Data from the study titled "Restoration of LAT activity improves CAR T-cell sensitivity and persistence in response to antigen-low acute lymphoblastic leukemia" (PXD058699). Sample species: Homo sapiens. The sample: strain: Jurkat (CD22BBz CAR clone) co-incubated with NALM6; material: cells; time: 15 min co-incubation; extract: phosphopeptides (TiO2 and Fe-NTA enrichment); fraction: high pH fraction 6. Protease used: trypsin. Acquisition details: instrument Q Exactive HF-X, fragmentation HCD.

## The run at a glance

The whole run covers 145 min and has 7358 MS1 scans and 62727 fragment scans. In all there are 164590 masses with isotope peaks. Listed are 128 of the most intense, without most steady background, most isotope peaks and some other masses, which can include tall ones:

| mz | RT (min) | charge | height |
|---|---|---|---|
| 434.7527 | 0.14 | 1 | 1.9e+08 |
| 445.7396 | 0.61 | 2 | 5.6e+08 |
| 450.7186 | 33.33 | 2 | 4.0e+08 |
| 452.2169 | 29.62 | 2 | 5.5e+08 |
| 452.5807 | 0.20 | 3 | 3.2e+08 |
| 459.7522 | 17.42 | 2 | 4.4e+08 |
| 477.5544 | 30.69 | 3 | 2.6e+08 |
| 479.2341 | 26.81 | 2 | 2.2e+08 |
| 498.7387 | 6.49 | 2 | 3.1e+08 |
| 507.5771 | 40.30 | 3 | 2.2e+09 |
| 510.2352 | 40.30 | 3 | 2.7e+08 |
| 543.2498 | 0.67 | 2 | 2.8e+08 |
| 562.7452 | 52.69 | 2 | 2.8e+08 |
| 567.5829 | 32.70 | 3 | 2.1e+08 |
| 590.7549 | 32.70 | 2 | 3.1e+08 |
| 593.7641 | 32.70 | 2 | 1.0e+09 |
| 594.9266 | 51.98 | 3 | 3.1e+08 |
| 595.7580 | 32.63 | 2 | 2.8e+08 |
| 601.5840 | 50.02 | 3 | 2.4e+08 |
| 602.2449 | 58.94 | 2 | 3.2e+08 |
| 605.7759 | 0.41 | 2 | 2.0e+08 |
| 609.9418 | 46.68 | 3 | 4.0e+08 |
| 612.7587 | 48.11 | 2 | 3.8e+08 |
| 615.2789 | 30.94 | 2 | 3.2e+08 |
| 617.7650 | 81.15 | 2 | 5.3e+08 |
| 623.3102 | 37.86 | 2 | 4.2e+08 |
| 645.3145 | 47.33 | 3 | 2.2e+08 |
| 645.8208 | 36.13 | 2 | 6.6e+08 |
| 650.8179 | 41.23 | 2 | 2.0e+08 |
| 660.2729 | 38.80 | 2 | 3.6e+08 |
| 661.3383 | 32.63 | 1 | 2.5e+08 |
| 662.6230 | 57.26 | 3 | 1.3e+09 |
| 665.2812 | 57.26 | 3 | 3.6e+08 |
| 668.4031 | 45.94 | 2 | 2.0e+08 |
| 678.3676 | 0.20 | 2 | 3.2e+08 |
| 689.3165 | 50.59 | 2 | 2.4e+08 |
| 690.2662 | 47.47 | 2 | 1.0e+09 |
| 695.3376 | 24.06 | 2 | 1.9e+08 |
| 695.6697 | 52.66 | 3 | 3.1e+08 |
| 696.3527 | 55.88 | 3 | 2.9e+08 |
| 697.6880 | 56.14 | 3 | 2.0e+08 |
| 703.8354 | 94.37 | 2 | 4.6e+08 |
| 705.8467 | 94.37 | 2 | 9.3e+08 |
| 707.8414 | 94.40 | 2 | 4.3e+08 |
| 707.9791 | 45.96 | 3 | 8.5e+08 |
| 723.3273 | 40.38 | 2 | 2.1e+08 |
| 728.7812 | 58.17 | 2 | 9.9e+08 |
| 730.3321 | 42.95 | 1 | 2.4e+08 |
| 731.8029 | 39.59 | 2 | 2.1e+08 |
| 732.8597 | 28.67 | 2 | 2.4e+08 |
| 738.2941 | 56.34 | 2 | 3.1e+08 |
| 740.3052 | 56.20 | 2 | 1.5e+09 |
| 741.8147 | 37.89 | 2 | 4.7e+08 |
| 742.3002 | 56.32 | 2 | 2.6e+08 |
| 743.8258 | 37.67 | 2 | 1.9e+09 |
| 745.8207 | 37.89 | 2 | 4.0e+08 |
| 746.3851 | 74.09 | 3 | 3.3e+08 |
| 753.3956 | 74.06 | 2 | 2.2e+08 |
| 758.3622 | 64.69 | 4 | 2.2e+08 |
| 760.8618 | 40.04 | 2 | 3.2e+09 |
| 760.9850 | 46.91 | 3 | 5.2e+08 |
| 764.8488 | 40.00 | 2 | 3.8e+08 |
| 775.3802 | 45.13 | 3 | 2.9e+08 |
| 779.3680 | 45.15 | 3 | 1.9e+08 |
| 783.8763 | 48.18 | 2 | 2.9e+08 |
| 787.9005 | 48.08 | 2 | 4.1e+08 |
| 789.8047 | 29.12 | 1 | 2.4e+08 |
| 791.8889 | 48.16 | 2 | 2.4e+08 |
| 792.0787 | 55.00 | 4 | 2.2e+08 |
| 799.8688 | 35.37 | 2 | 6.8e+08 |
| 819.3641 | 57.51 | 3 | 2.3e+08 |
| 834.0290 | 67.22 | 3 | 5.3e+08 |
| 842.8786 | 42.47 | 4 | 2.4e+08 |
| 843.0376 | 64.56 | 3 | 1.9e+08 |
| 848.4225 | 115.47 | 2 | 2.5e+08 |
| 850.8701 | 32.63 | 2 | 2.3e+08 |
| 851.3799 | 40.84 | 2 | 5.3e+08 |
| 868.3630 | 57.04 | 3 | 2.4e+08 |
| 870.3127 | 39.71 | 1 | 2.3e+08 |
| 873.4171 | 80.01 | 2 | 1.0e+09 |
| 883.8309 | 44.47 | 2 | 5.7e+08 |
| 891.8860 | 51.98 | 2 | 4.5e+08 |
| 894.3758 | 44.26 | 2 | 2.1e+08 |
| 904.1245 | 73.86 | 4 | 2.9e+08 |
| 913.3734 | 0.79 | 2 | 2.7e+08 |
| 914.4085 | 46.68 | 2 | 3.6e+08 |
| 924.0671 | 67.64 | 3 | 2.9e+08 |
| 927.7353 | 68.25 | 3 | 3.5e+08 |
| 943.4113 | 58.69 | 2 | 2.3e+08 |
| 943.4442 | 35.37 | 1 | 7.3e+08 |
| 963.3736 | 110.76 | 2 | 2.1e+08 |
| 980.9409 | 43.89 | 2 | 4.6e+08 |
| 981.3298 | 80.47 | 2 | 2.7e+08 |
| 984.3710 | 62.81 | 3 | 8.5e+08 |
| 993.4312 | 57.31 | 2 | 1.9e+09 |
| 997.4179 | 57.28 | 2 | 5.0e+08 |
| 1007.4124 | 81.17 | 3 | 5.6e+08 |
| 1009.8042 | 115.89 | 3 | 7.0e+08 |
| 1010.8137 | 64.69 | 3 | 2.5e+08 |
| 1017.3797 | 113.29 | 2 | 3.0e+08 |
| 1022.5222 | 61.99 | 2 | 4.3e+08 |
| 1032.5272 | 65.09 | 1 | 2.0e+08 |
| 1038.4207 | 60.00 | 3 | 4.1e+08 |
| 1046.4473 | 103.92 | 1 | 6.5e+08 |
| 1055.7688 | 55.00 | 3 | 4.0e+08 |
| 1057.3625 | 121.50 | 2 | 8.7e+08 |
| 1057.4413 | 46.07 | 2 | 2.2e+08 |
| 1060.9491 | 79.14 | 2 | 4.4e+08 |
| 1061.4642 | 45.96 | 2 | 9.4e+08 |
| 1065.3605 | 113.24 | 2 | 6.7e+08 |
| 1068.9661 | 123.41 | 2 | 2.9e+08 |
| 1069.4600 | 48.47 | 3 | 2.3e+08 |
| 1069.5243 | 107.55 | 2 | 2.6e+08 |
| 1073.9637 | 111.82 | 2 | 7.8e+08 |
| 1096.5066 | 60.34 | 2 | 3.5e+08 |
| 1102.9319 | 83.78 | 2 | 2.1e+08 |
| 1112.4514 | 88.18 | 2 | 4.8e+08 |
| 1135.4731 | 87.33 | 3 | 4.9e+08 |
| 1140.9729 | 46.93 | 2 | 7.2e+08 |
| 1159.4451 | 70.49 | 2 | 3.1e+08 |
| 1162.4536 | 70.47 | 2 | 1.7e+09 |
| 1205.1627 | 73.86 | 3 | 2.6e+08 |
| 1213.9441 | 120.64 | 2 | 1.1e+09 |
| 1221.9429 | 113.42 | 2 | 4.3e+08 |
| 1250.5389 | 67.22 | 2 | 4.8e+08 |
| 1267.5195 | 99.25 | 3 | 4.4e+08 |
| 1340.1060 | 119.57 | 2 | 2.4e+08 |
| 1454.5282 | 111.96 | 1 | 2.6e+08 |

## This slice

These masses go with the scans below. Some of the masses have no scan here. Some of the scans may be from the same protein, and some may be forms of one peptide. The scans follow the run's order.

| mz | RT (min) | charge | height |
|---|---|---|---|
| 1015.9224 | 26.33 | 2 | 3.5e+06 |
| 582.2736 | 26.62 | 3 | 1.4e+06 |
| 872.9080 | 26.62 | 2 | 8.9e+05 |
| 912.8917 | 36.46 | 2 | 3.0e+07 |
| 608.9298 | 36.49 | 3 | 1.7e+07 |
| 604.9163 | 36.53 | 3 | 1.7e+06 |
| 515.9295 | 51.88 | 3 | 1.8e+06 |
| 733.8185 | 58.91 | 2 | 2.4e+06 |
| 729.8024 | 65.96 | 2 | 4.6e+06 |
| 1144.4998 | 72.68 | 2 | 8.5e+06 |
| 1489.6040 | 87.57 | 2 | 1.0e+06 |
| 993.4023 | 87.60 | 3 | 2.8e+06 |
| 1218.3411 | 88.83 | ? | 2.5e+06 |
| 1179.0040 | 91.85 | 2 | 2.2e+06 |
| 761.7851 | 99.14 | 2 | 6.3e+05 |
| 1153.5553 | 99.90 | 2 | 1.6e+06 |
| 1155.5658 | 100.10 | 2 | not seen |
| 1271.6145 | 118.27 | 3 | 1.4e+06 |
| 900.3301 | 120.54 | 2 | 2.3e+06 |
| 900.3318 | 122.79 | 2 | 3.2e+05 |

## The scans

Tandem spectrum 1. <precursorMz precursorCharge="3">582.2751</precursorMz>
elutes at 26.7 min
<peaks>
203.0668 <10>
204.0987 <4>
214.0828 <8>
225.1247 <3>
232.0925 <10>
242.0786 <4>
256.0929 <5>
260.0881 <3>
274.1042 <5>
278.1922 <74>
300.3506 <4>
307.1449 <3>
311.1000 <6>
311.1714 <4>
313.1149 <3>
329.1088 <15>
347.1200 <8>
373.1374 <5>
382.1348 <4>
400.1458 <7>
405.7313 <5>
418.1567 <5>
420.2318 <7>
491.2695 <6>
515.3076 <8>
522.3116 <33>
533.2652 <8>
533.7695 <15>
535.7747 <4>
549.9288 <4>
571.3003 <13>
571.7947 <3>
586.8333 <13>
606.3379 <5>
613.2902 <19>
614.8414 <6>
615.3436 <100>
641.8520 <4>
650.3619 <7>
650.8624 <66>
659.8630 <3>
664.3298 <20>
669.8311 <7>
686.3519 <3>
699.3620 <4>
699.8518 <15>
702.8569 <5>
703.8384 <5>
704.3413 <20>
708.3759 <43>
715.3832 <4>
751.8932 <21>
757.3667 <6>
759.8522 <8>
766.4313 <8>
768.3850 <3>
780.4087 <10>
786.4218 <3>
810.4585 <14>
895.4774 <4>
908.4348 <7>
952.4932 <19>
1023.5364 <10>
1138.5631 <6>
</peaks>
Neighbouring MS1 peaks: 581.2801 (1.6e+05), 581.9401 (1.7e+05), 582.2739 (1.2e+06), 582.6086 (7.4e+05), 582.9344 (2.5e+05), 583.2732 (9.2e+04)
Matched peaks: 278.19 [y2 +PR(+6)]; 613.29 [y5 +PAS(ph)]; 307.14 [y5^2]; 908.43 [y8 +PPT]; 535.77 [y9^2 +R(+6)]; 571.30 [y10^2 +A]; 664.33 [y12^2 +GE]; 699.85 [y13^2 +A]; 757.37 [y14^2 +D]; 232.09 [b3 +SGS]; 347.12 [b4 +D]; 418.16 [b5 +A]; 515.31 [y5-H3PO4]; 810.46 [y8-H3PO4]; 405.73 [y8-H3PO4^2]; 522.31 [y10-H3PO4^2]; 586.83 [y11-H3PO4^2]; 615.34 [y12-H3PO4^2]; 650.86 [y13-H3PO4^2]; 708.38 [y14-H3PO4^2]; 751.89 [y15-H3PO4^2]; 780.41 [y16-H3PO4^2]; 214.08 [b3-H2O]; 329.11 [b4-H2O]; 400.15 [b5-H2O]; 204.10 [a3]; 203.07 [internal-SD]; 242.08 [internal-GSD-H2O]; 256.09 [internal-SDA-H2O]; 260.09 [internal-GSD]; 274.10 [internal-SDA]; 373.14 [internal-DAGE]; 420.23 [internal-GEAR(+6)]
Likeliest peptide: SGSDAGEAR(+6)PPTPAS(ph)PR(+6) (confidence 0.99)
Source protein: Signal-induced proliferation-associated protein 1 (SIPA1, Q96FS4)

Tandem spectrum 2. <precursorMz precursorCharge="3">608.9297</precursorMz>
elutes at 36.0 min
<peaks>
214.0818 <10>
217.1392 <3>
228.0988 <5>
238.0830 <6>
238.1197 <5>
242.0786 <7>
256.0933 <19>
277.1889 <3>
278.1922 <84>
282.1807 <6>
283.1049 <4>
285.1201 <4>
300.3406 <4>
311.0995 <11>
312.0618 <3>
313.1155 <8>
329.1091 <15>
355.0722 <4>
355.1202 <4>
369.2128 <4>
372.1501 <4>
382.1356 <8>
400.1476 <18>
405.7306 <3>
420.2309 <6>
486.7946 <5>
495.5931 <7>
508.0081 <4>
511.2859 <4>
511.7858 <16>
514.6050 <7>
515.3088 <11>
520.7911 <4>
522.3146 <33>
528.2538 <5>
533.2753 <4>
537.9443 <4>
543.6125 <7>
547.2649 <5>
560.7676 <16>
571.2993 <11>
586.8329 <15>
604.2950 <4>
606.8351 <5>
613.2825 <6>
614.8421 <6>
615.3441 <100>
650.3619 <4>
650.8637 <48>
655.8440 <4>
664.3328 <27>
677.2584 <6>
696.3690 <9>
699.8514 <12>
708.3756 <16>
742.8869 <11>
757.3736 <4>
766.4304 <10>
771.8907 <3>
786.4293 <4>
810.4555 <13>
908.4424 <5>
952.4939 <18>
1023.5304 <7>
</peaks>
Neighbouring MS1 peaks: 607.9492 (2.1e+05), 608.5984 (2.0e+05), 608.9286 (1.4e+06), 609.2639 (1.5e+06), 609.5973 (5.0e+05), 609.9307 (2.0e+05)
Compared with scan 1, the neutral mass is about 79.96 Da heavier. Shared peaks include that scan's y2, y5, y8, y10^2, y12^2, y13^2 and y14^2. Shifted by that mass: scan 1's b3 to 312.06.
Matched peaks: 278.19 [y2 +PR(+6)]; 613.28 [y5 +PAS(ph)]; 908.44 [y8 +PPT]; 571.30 [y10^2 +AR(+6)]; 664.33 [y12^2 +GE]; 699.85 [y13^2 +A]; 757.37 [y14^2 +D]; 312.06 [b3 +S(ph)GS]; 515.31 [y5-H3PO4]; 810.46 [y8-H3PO4]; 405.73 [y8-H3PO4^2]; 486.79 [y9-H3PO4^2]; 522.31 [y10-H3PO4^2]; 586.83 [y11-H3PO4^2]; 615.34 [y12-H3PO4^2]; 650.86 [y13-H3PO4^2]; 708.38 [y14-H3PO4^2]; 214.08 [b3-H3PO4]; 329.11 [b4-H3PO4]; 400.15 [b5-H3PO4]; 420.23 [internal-GEAR(+6)]
Likeliest peptide: S(ph)GSDAGEAR(+6)PPTPAS(ph)PR(+6) (confidence 0.60); SGS(ph)DAGEAR(+6)PPTPAS(ph)PR(+6) (confidence 0.40)
Source protein: Signal-induced proliferation-associated protein 1 (SIPA1, Q96FS4)

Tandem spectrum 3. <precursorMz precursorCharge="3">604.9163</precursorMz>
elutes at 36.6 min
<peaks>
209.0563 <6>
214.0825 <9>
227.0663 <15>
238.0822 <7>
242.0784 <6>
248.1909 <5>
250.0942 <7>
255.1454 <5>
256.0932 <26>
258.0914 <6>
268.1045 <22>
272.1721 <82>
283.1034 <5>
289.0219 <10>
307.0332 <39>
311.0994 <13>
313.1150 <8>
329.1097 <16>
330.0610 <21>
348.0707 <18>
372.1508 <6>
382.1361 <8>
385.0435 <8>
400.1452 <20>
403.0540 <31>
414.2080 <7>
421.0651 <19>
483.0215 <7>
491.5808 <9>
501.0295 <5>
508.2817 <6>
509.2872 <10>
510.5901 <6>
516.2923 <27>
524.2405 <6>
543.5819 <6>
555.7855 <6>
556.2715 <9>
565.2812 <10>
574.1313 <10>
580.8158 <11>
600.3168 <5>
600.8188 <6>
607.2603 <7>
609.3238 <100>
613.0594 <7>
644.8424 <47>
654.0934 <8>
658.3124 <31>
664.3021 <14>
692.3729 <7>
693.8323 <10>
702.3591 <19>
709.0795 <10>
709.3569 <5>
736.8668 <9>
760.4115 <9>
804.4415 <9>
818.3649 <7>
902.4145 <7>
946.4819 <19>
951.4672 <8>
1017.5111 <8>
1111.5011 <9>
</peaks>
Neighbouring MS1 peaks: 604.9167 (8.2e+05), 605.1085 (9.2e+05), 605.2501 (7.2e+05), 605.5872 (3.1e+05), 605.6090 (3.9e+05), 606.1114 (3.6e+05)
Matched peaks: 272.17 [y2 +PR]; 607.26 [y5 +PAS(ph)]; 902.41 [y8 +PPT]; 565.28 [y10^2 +AR]; 658.31 [y12^2 +GE]; 693.83 [y13^2 +A]; 255.15 [y2-NH3]; 509.29 [y5-H3PO4]; 804.44 [y8-H3PO4]; 516.29 [y10-H3PO4^2]; 556.27 [y10-H2O^2]; 580.82 [y11-H3PO4^2]; 609.32 [y12-H3PO4^2]; 644.84 [y13-H3PO4^2]; 702.36 [y14-H3PO4^2]; 214.08 [b3-H3PO4]; 329.11 [b4-H3PO4]; 400.15 [b5-H3PO4]; 414.21 [internal-GEAR]
Likeliest peptide: S(ph)GSDAGEARPPTPAS(ph)PR (confidence 0.50); SGS(ph)DAGEARPPTPAS(ph)PR (confidence 0.45)
Source protein: Signal-induced proliferation-associated protein 1 (SIPA1, Q96FS4)

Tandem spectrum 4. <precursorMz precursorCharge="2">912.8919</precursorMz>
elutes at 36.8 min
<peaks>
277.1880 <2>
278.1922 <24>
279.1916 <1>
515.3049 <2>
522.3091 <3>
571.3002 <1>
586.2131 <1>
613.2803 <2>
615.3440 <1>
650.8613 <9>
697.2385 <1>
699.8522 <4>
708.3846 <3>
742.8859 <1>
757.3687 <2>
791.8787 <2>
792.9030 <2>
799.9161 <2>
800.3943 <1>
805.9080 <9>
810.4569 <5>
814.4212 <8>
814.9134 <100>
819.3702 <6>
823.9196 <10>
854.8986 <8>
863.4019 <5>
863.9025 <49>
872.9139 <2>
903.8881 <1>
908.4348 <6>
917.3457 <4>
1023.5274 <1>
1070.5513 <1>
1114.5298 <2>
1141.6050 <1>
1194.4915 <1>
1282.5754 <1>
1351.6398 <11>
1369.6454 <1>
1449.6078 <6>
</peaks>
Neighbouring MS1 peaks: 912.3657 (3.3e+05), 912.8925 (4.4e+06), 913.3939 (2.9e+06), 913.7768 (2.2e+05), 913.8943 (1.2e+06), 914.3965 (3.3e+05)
Against scan 1, this peptide measures about 79.97 Da heavier. The peaks in common include scan 1's y2, y5, y8, y10^2, y13^2 and y14^2.
Matched peaks: 278.19 [y2 +PR(+6)]; 613.28 [y5 +PAS(ph)]; 908.43 [y8 +PPT]; 1070.55 [y9 +R(+6)]; 571.30 [y10^2 +A]; 699.85 [y13^2 +AGE]; 757.37 [y14^2 +D]; 917.35 [b9]; 515.30 [y5-H3PO4]; 810.46 [y8-H3PO4]; 522.31 [y10-H3PO4^2]; 615.34 [y12-H3PO4^2]; 650.86 [y13-H3PO4^2]; 791.88 [y15-H3PO4^2]; 586.21 [b7-H3PO4]; 819.37 [b9-H3PO4]; 1114.53 [b12-H3PO4]; 1194.49 [b12-H2O]; 1449.61 [b15-H3PO4]; 863.90 [p-H3PO4^2]; 903.89 [p-H2O^2]
Likeliest peptide: SGS(ph)DAGEAR(+6)PPTPAS(ph)PR(+6) (confidence 0.85); S(ph)GSDAGEAR(+6)PPTPAS(ph)PR(+6) (confidence 0.15)
Source protein: Signal-induced proliferation-associated protein 1 (SIPA1, Q96FS4)

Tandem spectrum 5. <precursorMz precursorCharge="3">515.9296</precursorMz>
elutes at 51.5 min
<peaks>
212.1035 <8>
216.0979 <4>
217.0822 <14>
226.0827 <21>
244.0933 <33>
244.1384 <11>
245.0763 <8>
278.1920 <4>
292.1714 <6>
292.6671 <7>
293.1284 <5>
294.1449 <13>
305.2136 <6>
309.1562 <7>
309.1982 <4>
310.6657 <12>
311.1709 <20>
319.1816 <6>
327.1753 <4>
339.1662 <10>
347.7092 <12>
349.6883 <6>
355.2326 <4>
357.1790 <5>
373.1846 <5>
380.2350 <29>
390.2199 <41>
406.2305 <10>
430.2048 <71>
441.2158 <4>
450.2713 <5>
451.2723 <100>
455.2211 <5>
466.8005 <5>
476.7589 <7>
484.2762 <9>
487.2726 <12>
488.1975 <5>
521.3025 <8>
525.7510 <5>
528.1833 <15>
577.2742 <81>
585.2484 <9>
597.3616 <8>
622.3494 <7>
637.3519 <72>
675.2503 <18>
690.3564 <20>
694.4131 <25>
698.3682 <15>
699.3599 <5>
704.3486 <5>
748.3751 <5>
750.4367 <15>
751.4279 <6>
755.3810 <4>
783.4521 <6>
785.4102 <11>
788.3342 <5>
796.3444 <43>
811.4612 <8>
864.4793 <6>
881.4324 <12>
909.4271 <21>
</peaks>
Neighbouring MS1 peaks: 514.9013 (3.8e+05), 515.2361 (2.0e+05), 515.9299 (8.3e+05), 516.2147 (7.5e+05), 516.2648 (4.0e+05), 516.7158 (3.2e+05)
Matched peaks: 309.20 [y2 +QR(+6)]; 380.24 [y3 +A]; 451.27 [y4 +A]; 637.35 [y5 +W]; 319.18 [y5^2]; 750.44 [y6 +L]; 864.48 [y7 +N]; 488.20 [b4]; 585.25 [b5 +P]; 293.13 [b5^2]; 796.34 [b7 +PN]; 909.43 [b8 +L]; 455.22 [b8^2]; 292.17 [y2-NH3]; 310.67 [y5-NH3^2]; 390.22 [b4-H3PO4]; 487.27 [b5-H3PO4]; 244.14 [b5-H3PO4^2]; 292.67 [b6-H3PO4^2]; 698.37 [b7-H3PO4]; 349.69 [b7-H3PO4^2]; 406.23 [b8-H3PO4^2]; 881.43 [a8]; 212.10 [internal-PN]; 309.16 [internal-PPN]
Likeliest peptide: SR(+6)S(ph)APPNLWAAQR(+6) (confidence 0.70); S(ph)R(+6)SAPPNLWAAQR(+6) (confidence 0.25)
Source protein: Bcl2-associated agonist of cell death (BAD, Q92934)

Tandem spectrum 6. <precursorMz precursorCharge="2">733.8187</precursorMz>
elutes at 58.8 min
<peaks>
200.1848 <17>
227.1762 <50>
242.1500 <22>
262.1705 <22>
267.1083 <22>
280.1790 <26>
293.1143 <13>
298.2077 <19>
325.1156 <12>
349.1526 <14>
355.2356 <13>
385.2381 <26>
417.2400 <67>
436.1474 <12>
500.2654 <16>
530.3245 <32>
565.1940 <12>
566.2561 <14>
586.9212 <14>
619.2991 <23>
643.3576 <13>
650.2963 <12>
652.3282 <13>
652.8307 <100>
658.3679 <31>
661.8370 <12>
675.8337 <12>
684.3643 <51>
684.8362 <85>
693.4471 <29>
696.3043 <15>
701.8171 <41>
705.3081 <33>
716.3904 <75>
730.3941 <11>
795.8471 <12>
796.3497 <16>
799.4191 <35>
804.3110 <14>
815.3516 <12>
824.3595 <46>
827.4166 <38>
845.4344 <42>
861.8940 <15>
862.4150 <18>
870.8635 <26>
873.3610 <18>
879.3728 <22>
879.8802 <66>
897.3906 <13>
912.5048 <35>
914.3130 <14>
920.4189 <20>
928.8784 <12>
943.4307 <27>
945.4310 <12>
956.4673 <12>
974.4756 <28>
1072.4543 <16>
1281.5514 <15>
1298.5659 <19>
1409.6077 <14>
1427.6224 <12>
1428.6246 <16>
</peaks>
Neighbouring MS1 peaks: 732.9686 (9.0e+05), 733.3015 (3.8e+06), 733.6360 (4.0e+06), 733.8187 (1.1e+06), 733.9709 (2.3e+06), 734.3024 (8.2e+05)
Matched peaks: -
Likeliest peptide: no reliable match

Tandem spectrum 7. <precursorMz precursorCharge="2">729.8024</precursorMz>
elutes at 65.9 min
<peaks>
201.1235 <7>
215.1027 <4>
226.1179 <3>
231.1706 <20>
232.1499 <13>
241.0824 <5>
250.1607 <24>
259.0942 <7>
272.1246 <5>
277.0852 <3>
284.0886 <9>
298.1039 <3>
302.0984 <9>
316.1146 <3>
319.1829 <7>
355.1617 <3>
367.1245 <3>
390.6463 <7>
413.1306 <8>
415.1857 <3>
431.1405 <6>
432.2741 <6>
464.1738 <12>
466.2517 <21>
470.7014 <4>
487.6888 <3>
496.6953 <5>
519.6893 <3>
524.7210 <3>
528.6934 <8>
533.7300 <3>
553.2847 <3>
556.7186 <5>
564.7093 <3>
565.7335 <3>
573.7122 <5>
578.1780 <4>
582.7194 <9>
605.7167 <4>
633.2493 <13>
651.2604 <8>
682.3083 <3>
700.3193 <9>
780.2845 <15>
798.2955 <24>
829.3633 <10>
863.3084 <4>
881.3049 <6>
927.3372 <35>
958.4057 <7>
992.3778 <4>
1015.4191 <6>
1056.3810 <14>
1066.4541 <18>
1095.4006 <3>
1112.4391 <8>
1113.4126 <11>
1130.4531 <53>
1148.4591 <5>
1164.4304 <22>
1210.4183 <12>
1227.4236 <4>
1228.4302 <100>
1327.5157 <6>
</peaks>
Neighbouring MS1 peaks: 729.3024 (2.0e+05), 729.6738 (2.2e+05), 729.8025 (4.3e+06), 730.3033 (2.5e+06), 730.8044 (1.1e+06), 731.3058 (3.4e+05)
Matched peaks: 231.17 [y2 +VL]; 651.26 [b5]; 798.30 [b6 +M(ox)]; 927.34 [b7 +E]; 464.17 [b7^2]; 1056.38 [b8 +E]; 528.69 [b8^2]; 1113.41 [b9 +G]; 1228.43 [b10 +D]; 232.15 [b2-H3PO4]; 319.18 [b3-H3PO4]; 466.25 [b4-H3PO4]; 553.28 [b5-H3PO4]; 633.25 [b5-H2O]; 700.32 [b6-H3PO4]; 780.28 [b6-H2O]; 390.65 [b6-H2O^2]; 829.36 [b7-H3PO4]; 415.19 [b7-H3PO4^2]; 958.41 [b8-H3PO4]; 992.38 [b8-CH4SO]; 519.69 [b8-H2O^2]; 1015.42 [b9-H3PO4]; 1095.40 [b9-H2O]; 1130.45 [b10-H3PO4]; 1164.43 [b10-CH4SO]; 1210.42 [b10-H2O]; 565.73 [b10-H3PO4^2]; 605.72 [b10-H2O^2]; 215.10 [internal-DV]; 241.08 [internal-EE-H2O]; 259.09 [internal-EE]; 272.12 [internal-GDV]; 277.09 [internal-M(ox)E]; 284.09 [internal-EGD-H2O]; 298.10 [internal-EEG-H2O]; 302.10 [internal-EGD]; 316.11 [internal-EEG]; 431.14 [internal-EEGD]
Likeliest peptide: R(+6)S(ph)SFSM(ox)EEGDVL (confidence 0.65); R(+6)SS(ph)FSM(ox)EEGDVL (confidence 0.30)
Source protein: Transcription factor EB (TFEB, P19484)

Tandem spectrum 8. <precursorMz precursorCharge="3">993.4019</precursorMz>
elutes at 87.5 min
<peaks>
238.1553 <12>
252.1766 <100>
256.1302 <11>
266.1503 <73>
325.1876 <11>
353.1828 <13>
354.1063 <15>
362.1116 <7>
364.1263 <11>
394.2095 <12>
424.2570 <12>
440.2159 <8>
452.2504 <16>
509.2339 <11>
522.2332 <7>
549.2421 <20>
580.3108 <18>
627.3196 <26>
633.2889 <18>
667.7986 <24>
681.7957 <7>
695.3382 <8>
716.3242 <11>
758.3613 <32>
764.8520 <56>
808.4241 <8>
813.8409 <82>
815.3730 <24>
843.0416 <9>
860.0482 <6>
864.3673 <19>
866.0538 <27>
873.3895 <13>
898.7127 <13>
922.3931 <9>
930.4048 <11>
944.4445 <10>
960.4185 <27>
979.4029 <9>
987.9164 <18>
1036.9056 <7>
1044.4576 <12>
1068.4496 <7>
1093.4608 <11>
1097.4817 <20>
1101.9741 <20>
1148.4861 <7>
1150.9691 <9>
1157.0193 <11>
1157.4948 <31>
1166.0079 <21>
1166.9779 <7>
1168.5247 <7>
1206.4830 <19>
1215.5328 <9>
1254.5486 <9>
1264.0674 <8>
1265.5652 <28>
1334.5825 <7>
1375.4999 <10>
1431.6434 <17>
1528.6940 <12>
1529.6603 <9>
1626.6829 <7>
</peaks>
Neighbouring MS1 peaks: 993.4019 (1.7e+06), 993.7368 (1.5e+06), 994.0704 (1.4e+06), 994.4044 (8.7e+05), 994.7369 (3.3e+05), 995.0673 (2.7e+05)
Matched peaks: 252.18 [y2 +AR(+6)]; 627.32 [y5 +PYD]; 758.36 [y6 +M]; 873.39 [y7 +D]; 960.42 [y8 +S]; 1097.48 [y9 +H]; 549.24 [y9^2]; 1168.52 [y10 +A]; 1265.57 [y11 +P]; 633.29 [y11^2]; 1626.68 [y14 +PPS(ph)]; 813.84 [y14^2]; 864.37 [y15^2 +T]; 979.40 [y17^2 +DD]; 1036.91 [y18^2 +D]; 1093.46 [y19^2 +L]; 1150.97 [y20^2 +D]; 354.11 [b3 +SVS(ph)]; 1334.58 [y12-H3PO4]; 667.80 [y12-H3PO4^2]; 1431.64 [y13-H3PO4]; 716.32 [y13-H3PO4^2]; 1528.69 [y14-H3PO4]; 764.85 [y14-H3PO4^2]; 815.37 [y15-H3PO4^2]; 930.40 [y17-H3PO4^2]; 987.92 [y18-H3PO4^2]; 1044.46 [y19-H3PO4^2]; 1101.97 [y20-H3PO4^2]; 1166.01 [y21-H3PO4^2]; 1206.48 [y21-NH3^2]; 1215.53 [y22-H3PO4^2]; 1264.07 [y23-H3PO4^2]; 256.13 [b3-H3PO4]; 353.18 [b4-H3PO4]; 452.25 [b5-H3PO4]; 580.31 [b6-H3PO4]; 695.34 [b7-H3PO4]; 808.42 [b8-H3PO4]; 1254.55 [b12-H3PO4]; 325.19 [internal-PVQ]; 362.11 [internal-PPS(ph)]; 364.13 [internal-VS(ph)P]; 440.22 [internal-PVQD]
Likeliest peptide: SVS(ph)PVQDLDDDTPPS(ph)PAHSDMPYDAR(+6) (confidence 0.75); S(ph)VSPVQDLDDDTPPS(ph)PAHSDMPYDAR(+6) (confidence 0.20)
Source protein: Forkhead box protein N3 (FOXN3, O00409)

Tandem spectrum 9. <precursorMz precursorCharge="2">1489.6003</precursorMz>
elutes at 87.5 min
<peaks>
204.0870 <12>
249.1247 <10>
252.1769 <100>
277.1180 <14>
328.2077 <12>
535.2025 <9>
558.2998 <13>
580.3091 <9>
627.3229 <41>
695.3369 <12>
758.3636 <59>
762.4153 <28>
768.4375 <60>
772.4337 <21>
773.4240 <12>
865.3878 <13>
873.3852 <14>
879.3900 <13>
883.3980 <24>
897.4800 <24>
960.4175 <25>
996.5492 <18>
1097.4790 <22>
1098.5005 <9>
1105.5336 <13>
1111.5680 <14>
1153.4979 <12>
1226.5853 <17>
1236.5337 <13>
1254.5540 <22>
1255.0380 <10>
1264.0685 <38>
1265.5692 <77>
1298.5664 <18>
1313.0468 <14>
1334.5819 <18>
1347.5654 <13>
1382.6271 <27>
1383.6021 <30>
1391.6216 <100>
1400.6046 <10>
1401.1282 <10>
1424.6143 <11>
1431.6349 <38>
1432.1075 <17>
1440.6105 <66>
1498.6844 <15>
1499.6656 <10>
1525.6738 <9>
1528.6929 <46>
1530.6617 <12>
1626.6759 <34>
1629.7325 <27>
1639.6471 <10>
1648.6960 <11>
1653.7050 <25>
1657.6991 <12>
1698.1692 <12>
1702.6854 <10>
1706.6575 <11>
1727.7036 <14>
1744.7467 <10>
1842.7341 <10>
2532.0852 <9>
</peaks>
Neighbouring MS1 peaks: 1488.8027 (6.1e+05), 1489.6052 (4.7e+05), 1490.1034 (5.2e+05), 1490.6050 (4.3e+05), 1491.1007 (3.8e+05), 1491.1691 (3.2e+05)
Matched peaks: 252.18 [y2 +AR(+6)]; 627.32 [y5 +PYD]; 758.36 [y6 +M]; 873.39 [y7 +D]; 960.42 [y8 +S]; 1097.48 [y9 +H]; 1265.57 [y11 +PA]; 1626.68 [y14 +PPS(ph)]; 1727.70 [y15 +T]; 1842.73 [y16 +D]; 1313.05 [y23^2]; 1334.58 [y12-H3PO4]; 1431.63 [y13-H3PO4]; 1528.69 [y14-H3PO4]; 1629.73 [y15-H3PO4]; 1744.75 [y16-H3PO4]; 1264.07 [y23-H3PO4^2]; 1347.57 [y24-H3PO4^2]; 580.31 [b6-H3PO4]; 695.34 [b7-H3PO4]; 1153.50 [b11-H3PO4]; 1254.55 [b12-H3PO4]; 1440.61 [p-H3PO4^2]
Likeliest peptide: SVS(ph)PVQDLDDDTPPS(ph)PAHSDMPYDAR(+6) (confidence 0.75); S(ph)VSPVQDLDDDTPPS(ph)PAHSDMPYDAR(+6) (confidence 0.20)
Source protein: Forkhead box protein N3 (FOXN3, O00409)

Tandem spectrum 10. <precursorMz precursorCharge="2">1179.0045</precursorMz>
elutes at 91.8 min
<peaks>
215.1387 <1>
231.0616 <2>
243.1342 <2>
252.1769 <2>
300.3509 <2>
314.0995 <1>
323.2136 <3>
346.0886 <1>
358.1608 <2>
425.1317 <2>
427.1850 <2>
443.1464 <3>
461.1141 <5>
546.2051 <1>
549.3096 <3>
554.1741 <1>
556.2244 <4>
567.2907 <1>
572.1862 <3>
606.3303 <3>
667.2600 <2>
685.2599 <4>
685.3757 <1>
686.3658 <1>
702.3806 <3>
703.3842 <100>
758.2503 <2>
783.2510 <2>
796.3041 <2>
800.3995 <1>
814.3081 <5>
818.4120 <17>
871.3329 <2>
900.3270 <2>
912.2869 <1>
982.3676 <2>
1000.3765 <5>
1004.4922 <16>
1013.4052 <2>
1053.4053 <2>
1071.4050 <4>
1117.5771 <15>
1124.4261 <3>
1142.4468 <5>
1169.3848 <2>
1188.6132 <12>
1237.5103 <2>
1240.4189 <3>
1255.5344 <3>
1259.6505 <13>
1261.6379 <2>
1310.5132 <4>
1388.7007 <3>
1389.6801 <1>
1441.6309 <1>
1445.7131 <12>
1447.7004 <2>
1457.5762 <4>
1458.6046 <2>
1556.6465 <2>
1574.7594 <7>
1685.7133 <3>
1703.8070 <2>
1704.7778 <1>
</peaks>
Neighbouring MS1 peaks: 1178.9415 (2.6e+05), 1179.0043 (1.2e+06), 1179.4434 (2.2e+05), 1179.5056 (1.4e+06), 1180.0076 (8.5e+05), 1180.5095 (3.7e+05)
Matched peaks: 252.18 [y2 +AR(+6)]; 323.21 [y3 +A]; 549.31 [y5 +PE]; 606.33 [y6 +G]; 703.38 [y7 +P]; 818.41 [y8 +D]; 1004.49 [y9 +W]; 1117.58 [y10 +L]; 1188.61 [y11 +A]; 1259.65 [y12 +A]; 1388.70 [y13 +E]; 1445.71 [y14 +G]; 1574.76 [y15 +E]; 1703.81 [y16 +E]; 243.13 [b2 +LE]; 358.16 [b3 +D]; 783.25 [b6 +S(ph)EE]; 912.29 [b7 +E]; 1169.38 [b10 +GEA]; 1240.42 [b11 +A]; 685.38 [y7-H2O]; 800.40 [y8-H2O]; 427.19 [b4-H3PO4]; 556.22 [b5-H3PO4]; 814.31 [b7-H3PO4]; 871.33 [b8-H3PO4]; 1000.38 [b9-H3PO4]; 1071.41 [b10-H3PO4]; 1142.45 [b11-H3PO4]; 1255.53 [b12-H3PO4]; 1556.65 [b14-H3PO4]; 215.14 [a2]
Likeliest peptide: LEDS(ph)EEEGEAALWDPGPEAAR(+6) (confidence 0.99)
Source protein: Myeloid zinc finger 1 (MZF1, P28698)

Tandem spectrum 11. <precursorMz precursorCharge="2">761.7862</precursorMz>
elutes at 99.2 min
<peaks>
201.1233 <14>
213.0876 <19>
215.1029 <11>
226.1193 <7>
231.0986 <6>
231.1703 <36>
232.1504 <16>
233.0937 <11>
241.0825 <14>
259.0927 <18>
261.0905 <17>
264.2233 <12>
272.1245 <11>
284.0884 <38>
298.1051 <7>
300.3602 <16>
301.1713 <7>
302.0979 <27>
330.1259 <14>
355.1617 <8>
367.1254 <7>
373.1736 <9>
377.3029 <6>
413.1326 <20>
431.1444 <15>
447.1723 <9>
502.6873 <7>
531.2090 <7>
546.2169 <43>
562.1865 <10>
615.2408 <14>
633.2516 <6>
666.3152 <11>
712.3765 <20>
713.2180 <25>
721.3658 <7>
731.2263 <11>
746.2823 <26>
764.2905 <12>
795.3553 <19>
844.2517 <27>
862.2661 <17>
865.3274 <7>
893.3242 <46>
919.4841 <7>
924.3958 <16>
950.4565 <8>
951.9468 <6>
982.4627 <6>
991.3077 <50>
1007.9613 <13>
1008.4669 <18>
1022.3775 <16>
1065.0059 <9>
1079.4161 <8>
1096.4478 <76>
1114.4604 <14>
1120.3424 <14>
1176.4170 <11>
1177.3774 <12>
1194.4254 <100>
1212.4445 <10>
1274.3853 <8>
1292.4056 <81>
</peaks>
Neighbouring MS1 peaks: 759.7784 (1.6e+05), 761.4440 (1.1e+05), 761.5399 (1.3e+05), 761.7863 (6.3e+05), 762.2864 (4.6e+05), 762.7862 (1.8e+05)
Matched peaks: 231.17 [y2 +VL]; 330.13 [b2 +R(+6)S(ph)]; 731.23 [b5 +S(ph)FS]; 862.27 [b6 +M]; 991.31 [b7 +E]; 1120.34 [b8 +E]; 1177.38 [b9 +G]; 1292.41 [b10 +D]; 232.15 [b2-H3PO4]; 546.22 [b4-H3PO4]; 633.25 [b5-H3PO4]; 713.22 [b5-H2O]; 764.29 [b6-H3PO4]; 844.25 [b6-H2O]; 893.32 [b7-H3PO4]; 447.17 [b7-H3PO4^2]; 1022.38 [b8-H3PO4]; 1194.43 [b10-H3PO4]; 1274.39 [b10-H2O]; 215.10 [internal-DV]; 231.10 [internal-EE-CO]; 233.09 [internal-ME-CO]; 241.08 [internal-EE-H2O]; 259.09 [internal-EE]; 261.09 [internal-ME]; 272.12 [internal-GDV]; 284.09 [internal-EGD-H2O]; 302.10 [internal-EGD]; 431.14 [internal-EEGD]
Likeliest peptide: R(+6)S(ph)S(ph)FSMEEGDVL (confidence 0.99)
Source protein: Transcription factor EB (TFEB, P19484)

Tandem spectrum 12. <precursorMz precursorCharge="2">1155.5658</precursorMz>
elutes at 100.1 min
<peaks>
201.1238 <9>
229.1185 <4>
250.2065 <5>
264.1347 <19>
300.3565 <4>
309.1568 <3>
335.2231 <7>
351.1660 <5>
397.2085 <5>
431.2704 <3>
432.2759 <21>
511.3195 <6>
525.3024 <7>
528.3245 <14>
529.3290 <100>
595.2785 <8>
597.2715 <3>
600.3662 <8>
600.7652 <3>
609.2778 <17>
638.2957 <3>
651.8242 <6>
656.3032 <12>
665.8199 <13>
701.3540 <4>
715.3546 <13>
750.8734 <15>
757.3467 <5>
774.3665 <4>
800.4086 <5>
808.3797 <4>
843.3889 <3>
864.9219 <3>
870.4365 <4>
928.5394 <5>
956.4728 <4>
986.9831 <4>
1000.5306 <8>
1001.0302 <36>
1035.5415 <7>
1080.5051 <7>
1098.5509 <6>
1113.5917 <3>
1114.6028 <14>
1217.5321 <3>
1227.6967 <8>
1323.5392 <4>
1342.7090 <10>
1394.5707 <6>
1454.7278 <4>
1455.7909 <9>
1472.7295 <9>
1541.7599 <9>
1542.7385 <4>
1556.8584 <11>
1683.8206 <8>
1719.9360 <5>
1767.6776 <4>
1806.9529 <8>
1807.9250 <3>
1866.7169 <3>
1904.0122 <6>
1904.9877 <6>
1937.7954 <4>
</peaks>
Matched peaks: 335.22 [y3 +PSK(+4)]; 432.28 [y4 +P]; 529.33 [y5 +P]; 600.37 [y6 +A]; 928.54 [y9 +SQL]; 1114.60 [y11 +GE]; 1227.70 [y12 +L]; 1342.71 [y13 +D]; 1455.79 [y14 +L]; 1556.86 [y15 +T]; 1719.94 [y16 +Y]; 1806.95 [y17 +S]; 1904.01 [y18 +P]; 1001.03 [y19^2 +P]; 511.32 [y5-H2O]; 1035.54 [y20-H3PO4^2]; 309.16 [b4-H3PO4]; 656.30 [b7-H3PO4]; 757.35 [b8-H3PO4]; 870.44 [b9-H3PO4]; 1098.55 [b11-H3PO4]; 1683.82 [b17-H3PO4]; 201.12 [internal-LD-CO]; 229.12 [internal-LD]
Likeliest peptide: AAS(ph)PPSYTLDLGESQLAPPPSK(+4) (confidence 0.99)
Source protein: Striatin-interacting protein 2 (STRIP2, Q9ULQ0)

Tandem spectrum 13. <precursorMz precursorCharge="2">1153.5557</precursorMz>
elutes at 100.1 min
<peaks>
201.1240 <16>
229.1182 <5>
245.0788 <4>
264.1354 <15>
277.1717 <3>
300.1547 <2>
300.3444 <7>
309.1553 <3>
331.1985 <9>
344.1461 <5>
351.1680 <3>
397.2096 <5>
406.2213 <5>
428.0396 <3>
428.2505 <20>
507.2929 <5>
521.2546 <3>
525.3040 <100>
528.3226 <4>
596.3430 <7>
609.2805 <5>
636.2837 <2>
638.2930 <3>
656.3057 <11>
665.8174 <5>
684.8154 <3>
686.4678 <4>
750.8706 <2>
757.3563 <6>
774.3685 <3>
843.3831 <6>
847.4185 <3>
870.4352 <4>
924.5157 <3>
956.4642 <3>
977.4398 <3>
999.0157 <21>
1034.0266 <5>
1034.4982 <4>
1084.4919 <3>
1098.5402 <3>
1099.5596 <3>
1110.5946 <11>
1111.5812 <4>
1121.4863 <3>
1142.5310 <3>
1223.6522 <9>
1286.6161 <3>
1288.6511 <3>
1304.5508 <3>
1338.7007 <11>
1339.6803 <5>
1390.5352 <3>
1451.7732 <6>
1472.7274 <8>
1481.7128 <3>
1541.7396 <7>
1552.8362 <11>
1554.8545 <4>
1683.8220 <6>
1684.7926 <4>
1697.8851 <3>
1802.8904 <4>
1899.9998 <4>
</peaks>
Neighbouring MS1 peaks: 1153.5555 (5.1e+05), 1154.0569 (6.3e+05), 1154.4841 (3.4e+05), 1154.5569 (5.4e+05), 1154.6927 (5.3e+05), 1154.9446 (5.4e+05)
Relative to scan 12, the neutral mass is about 4.02 Da lighter. Shifted by that mass: scan 12's y3 to 331.20, y4 to 428.25, y5 to 525.30, y6 to 596.34, y9 to 924.52.
Matched peaks: 331.20 [y3 +PSK]; 428.25 [y4 +P]; 525.30 [y5 +P]; 596.34 [y6 +A]; 924.52 [y9 +SQL]; 1110.59 [y11 +GE]; 1223.65 [y12 +L]; 1338.70 [y13 +D]; 1451.77 [y14 +L]; 1552.84 [y15 +T]; 1802.89 [y17 +SY]; 1900.00 [y18 +P]; 999.02 [y19^2 +P]; 507.29 [y5-H2O]; 1697.89 [y16-H2O]; 309.16 [b4-H3PO4]; 656.31 [b7-H3PO4]; 757.36 [b8-H3PO4]; 870.44 [b9-H3PO4]; 1098.54 [b11-H3PO4]; 1683.82 [b17-H3PO4]; 201.12 [internal-LD-CO]; 229.12 [internal-LD]; 300.15 [internal-LGE]
Likeliest peptide: AAS(ph)PPSYTLDLGESQLAPPPSK (confidence 0.99)
Source protein: Striatin-interacting protein 2 (STRIP2, Q9ULQ0)

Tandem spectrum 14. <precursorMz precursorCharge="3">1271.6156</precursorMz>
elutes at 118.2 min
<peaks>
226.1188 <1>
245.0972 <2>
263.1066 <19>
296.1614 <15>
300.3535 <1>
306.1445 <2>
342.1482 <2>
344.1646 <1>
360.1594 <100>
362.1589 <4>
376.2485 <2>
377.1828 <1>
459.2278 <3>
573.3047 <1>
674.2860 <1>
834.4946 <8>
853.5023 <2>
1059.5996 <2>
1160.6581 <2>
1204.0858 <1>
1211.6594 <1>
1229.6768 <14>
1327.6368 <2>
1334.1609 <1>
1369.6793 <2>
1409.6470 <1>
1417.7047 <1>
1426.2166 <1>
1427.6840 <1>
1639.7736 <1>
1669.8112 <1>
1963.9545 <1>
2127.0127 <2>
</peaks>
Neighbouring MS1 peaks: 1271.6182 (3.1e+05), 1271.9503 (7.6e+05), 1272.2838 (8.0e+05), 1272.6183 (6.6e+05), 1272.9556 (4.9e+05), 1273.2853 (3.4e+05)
Matched peaks: 263.11 [y2 +PM(ox)]; 360.16 [y3 +P]; 459.23 [y4 +V]; 306.14 [b3 +SAF]; 377.18 [b4 +A]; 573.30 [b6 +PV]; 834.49 [b8 +VR(+6)]; 1059.60 [b10 +PQ]; 1160.66 [b11 +T]; 245.10 [y2-H2O]; 296.16 [y3-CH4SO]; 342.15 [y3-H2O]; 1229.68 [b12-H3PO4]; 226.12 [internal-PQ]
Likeliest peptide: SAFAPVVR(+6)PQTS(ph)PPPTC(cam)TSTNGNSLQAISGMIVPPM(ox) (confidence 0.80)
Source protein: Transcription factor COE1 (EBF1, Q9UH73), if the peptide is right

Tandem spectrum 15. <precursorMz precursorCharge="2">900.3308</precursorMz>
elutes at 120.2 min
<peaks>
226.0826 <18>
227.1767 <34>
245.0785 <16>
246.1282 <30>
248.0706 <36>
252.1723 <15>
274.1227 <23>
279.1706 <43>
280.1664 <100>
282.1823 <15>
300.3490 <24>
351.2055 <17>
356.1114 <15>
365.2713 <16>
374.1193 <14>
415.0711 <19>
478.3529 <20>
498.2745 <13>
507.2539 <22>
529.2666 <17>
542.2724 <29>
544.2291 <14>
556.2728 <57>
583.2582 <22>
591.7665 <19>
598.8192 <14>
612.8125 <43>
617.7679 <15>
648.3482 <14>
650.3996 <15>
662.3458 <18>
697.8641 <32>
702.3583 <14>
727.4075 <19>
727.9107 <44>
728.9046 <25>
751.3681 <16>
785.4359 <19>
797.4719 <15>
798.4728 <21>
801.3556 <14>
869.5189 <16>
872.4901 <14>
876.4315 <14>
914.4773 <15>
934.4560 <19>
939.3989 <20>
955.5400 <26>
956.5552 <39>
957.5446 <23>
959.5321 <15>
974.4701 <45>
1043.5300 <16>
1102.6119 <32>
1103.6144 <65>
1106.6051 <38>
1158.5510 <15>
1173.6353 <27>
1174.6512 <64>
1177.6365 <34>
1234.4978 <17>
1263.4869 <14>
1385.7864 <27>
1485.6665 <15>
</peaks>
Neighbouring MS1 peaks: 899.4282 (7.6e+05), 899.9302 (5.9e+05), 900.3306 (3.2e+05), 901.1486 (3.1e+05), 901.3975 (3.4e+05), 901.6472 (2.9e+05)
Matched peaks: 279.17 [y2 +LF]; 227.18 [b2 +IL]; 801.36 [b7]; 1263.49 [b11-H3PO4]
Likeliest peptide: ILENSEDS(ph)S(ph)PEC(cam)LF (confidence 0.70); ILENS(ph)EDSS(ph)PEC(cam)LF (confidence 0.15)
Source protein: Lymphoid-specific helicase (HELLS, Q9NRZ9)

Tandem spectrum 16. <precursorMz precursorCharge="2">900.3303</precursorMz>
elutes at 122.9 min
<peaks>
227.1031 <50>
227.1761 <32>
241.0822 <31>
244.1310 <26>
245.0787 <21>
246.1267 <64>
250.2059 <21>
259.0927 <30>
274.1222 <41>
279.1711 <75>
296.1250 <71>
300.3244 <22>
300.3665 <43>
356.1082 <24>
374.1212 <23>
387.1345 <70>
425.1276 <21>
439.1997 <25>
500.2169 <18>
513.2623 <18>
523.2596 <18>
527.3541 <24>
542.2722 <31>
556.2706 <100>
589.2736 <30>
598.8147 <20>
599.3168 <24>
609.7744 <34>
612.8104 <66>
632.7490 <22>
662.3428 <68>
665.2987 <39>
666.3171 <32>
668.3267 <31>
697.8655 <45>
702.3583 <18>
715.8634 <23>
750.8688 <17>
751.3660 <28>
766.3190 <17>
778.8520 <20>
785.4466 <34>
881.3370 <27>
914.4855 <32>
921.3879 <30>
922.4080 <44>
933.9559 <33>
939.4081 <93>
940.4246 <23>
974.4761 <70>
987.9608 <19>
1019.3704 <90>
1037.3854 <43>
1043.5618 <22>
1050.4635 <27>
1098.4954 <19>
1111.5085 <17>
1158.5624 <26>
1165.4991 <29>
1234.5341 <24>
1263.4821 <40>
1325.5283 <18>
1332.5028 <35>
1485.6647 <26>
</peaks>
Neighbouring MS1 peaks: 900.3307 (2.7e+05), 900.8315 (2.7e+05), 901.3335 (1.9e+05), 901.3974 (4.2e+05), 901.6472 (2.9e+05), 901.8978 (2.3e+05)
Matched peaks: 279.17 [y2 +LF]; 439.20 [y3 +C(cam)]; 665.30 [y5 +PE]; 227.18 [b2 +IL]; 881.34 [b7]; 668.33 [b6-H3PO4]; 1037.39 [b9-H3PO4]; 1263.48 [b11-H3PO4]
Likeliest peptide: ILENS(ph)EDSS(ph)PEC(cam)LF (confidence 0.55); ILENS(ph)EDS(ph)SPEC(cam)LF (confidence 0.25); ILENSEDS(ph)S(ph)PEC(cam)LF (confidence 0.10)
Source protein: Lymphoid-specific helicase (HELLS, Q9NRZ9)

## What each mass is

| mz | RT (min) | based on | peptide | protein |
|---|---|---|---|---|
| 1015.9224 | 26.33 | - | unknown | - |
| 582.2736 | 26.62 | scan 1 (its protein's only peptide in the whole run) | SGSDAGEAR(+6)PPTPAS(ph)PR(+6) | SIPA1 (rests on one peptide) |
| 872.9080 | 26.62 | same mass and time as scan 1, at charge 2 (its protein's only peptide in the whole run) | SGSDAGEAR(+6)PPTPAS(ph)PR(+6) | SIPA1 (rests on one peptide) |
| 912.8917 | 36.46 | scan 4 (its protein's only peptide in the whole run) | SGS(ph)DAGEAR(+6)PPTPAS(ph)PR(+6) (site uncertain) | SIPA1 (rests on one peptide) |
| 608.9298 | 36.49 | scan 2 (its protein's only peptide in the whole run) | S(ph)GSDAGEAR(+6)PPTPAS(ph)PR(+6) (site uncertain) | SIPA1 (rests on one peptide) |
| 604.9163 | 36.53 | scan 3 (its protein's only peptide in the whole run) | S(ph)GSDAGEARPPTPAS(ph)PR (site uncertain) | SIPA1 (rests on one peptide) |
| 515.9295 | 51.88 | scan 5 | SR(+6)S(ph)APPNLWAAQR(+6) (site uncertain) | BAD |
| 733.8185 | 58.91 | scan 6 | unknown | - |
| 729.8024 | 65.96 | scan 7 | R(+6)S(ph)SFSM(ox)EEGDVL (site uncertain) | TFEB |
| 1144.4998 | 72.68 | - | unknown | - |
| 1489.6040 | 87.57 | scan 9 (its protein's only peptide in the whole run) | SVS(ph)PVQDLDDDTPPS(ph)PAHSDMPYDAR(+6) (site uncertain) | FOXN3 (rests on one peptide) |
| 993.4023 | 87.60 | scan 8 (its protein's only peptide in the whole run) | SVS(ph)PVQDLDDDTPPS(ph)PAHSDMPYDAR(+6) (site uncertain) | FOXN3 (rests on one peptide) |
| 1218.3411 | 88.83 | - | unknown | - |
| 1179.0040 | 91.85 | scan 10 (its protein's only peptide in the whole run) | LEDS(ph)EEEGEAALWDPGPEAAR(+6) | MZF1 (rests on one peptide) |
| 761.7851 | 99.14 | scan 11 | R(+6)S(ph)S(ph)FSMEEGDVL | TFEB |
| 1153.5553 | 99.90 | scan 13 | AAS(ph)PPSYTLDLGESQLAPPPSK | STRIP2 |
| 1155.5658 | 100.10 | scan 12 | AAS(ph)PPSYTLDLGESQLAPPPSK(+4) | STRIP2 |
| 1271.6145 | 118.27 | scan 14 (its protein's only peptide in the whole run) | SAFAPVVR(+6)PQTS(ph)PPPTC(cam)TSTNGNSLQAISGMIVPPM(ox) (uncertain) | EBF1, if the peptide is right (rests on one peptide) |
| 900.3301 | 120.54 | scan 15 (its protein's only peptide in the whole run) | ILENSEDS(ph)S(ph)PEC(cam)LF (site uncertain) | HELLS (rests on one peptide) |
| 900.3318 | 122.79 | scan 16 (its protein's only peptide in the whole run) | ILENS(ph)EDSS(ph)PEC(cam)LF (site uncertain) | HELLS (rests on one peptide) |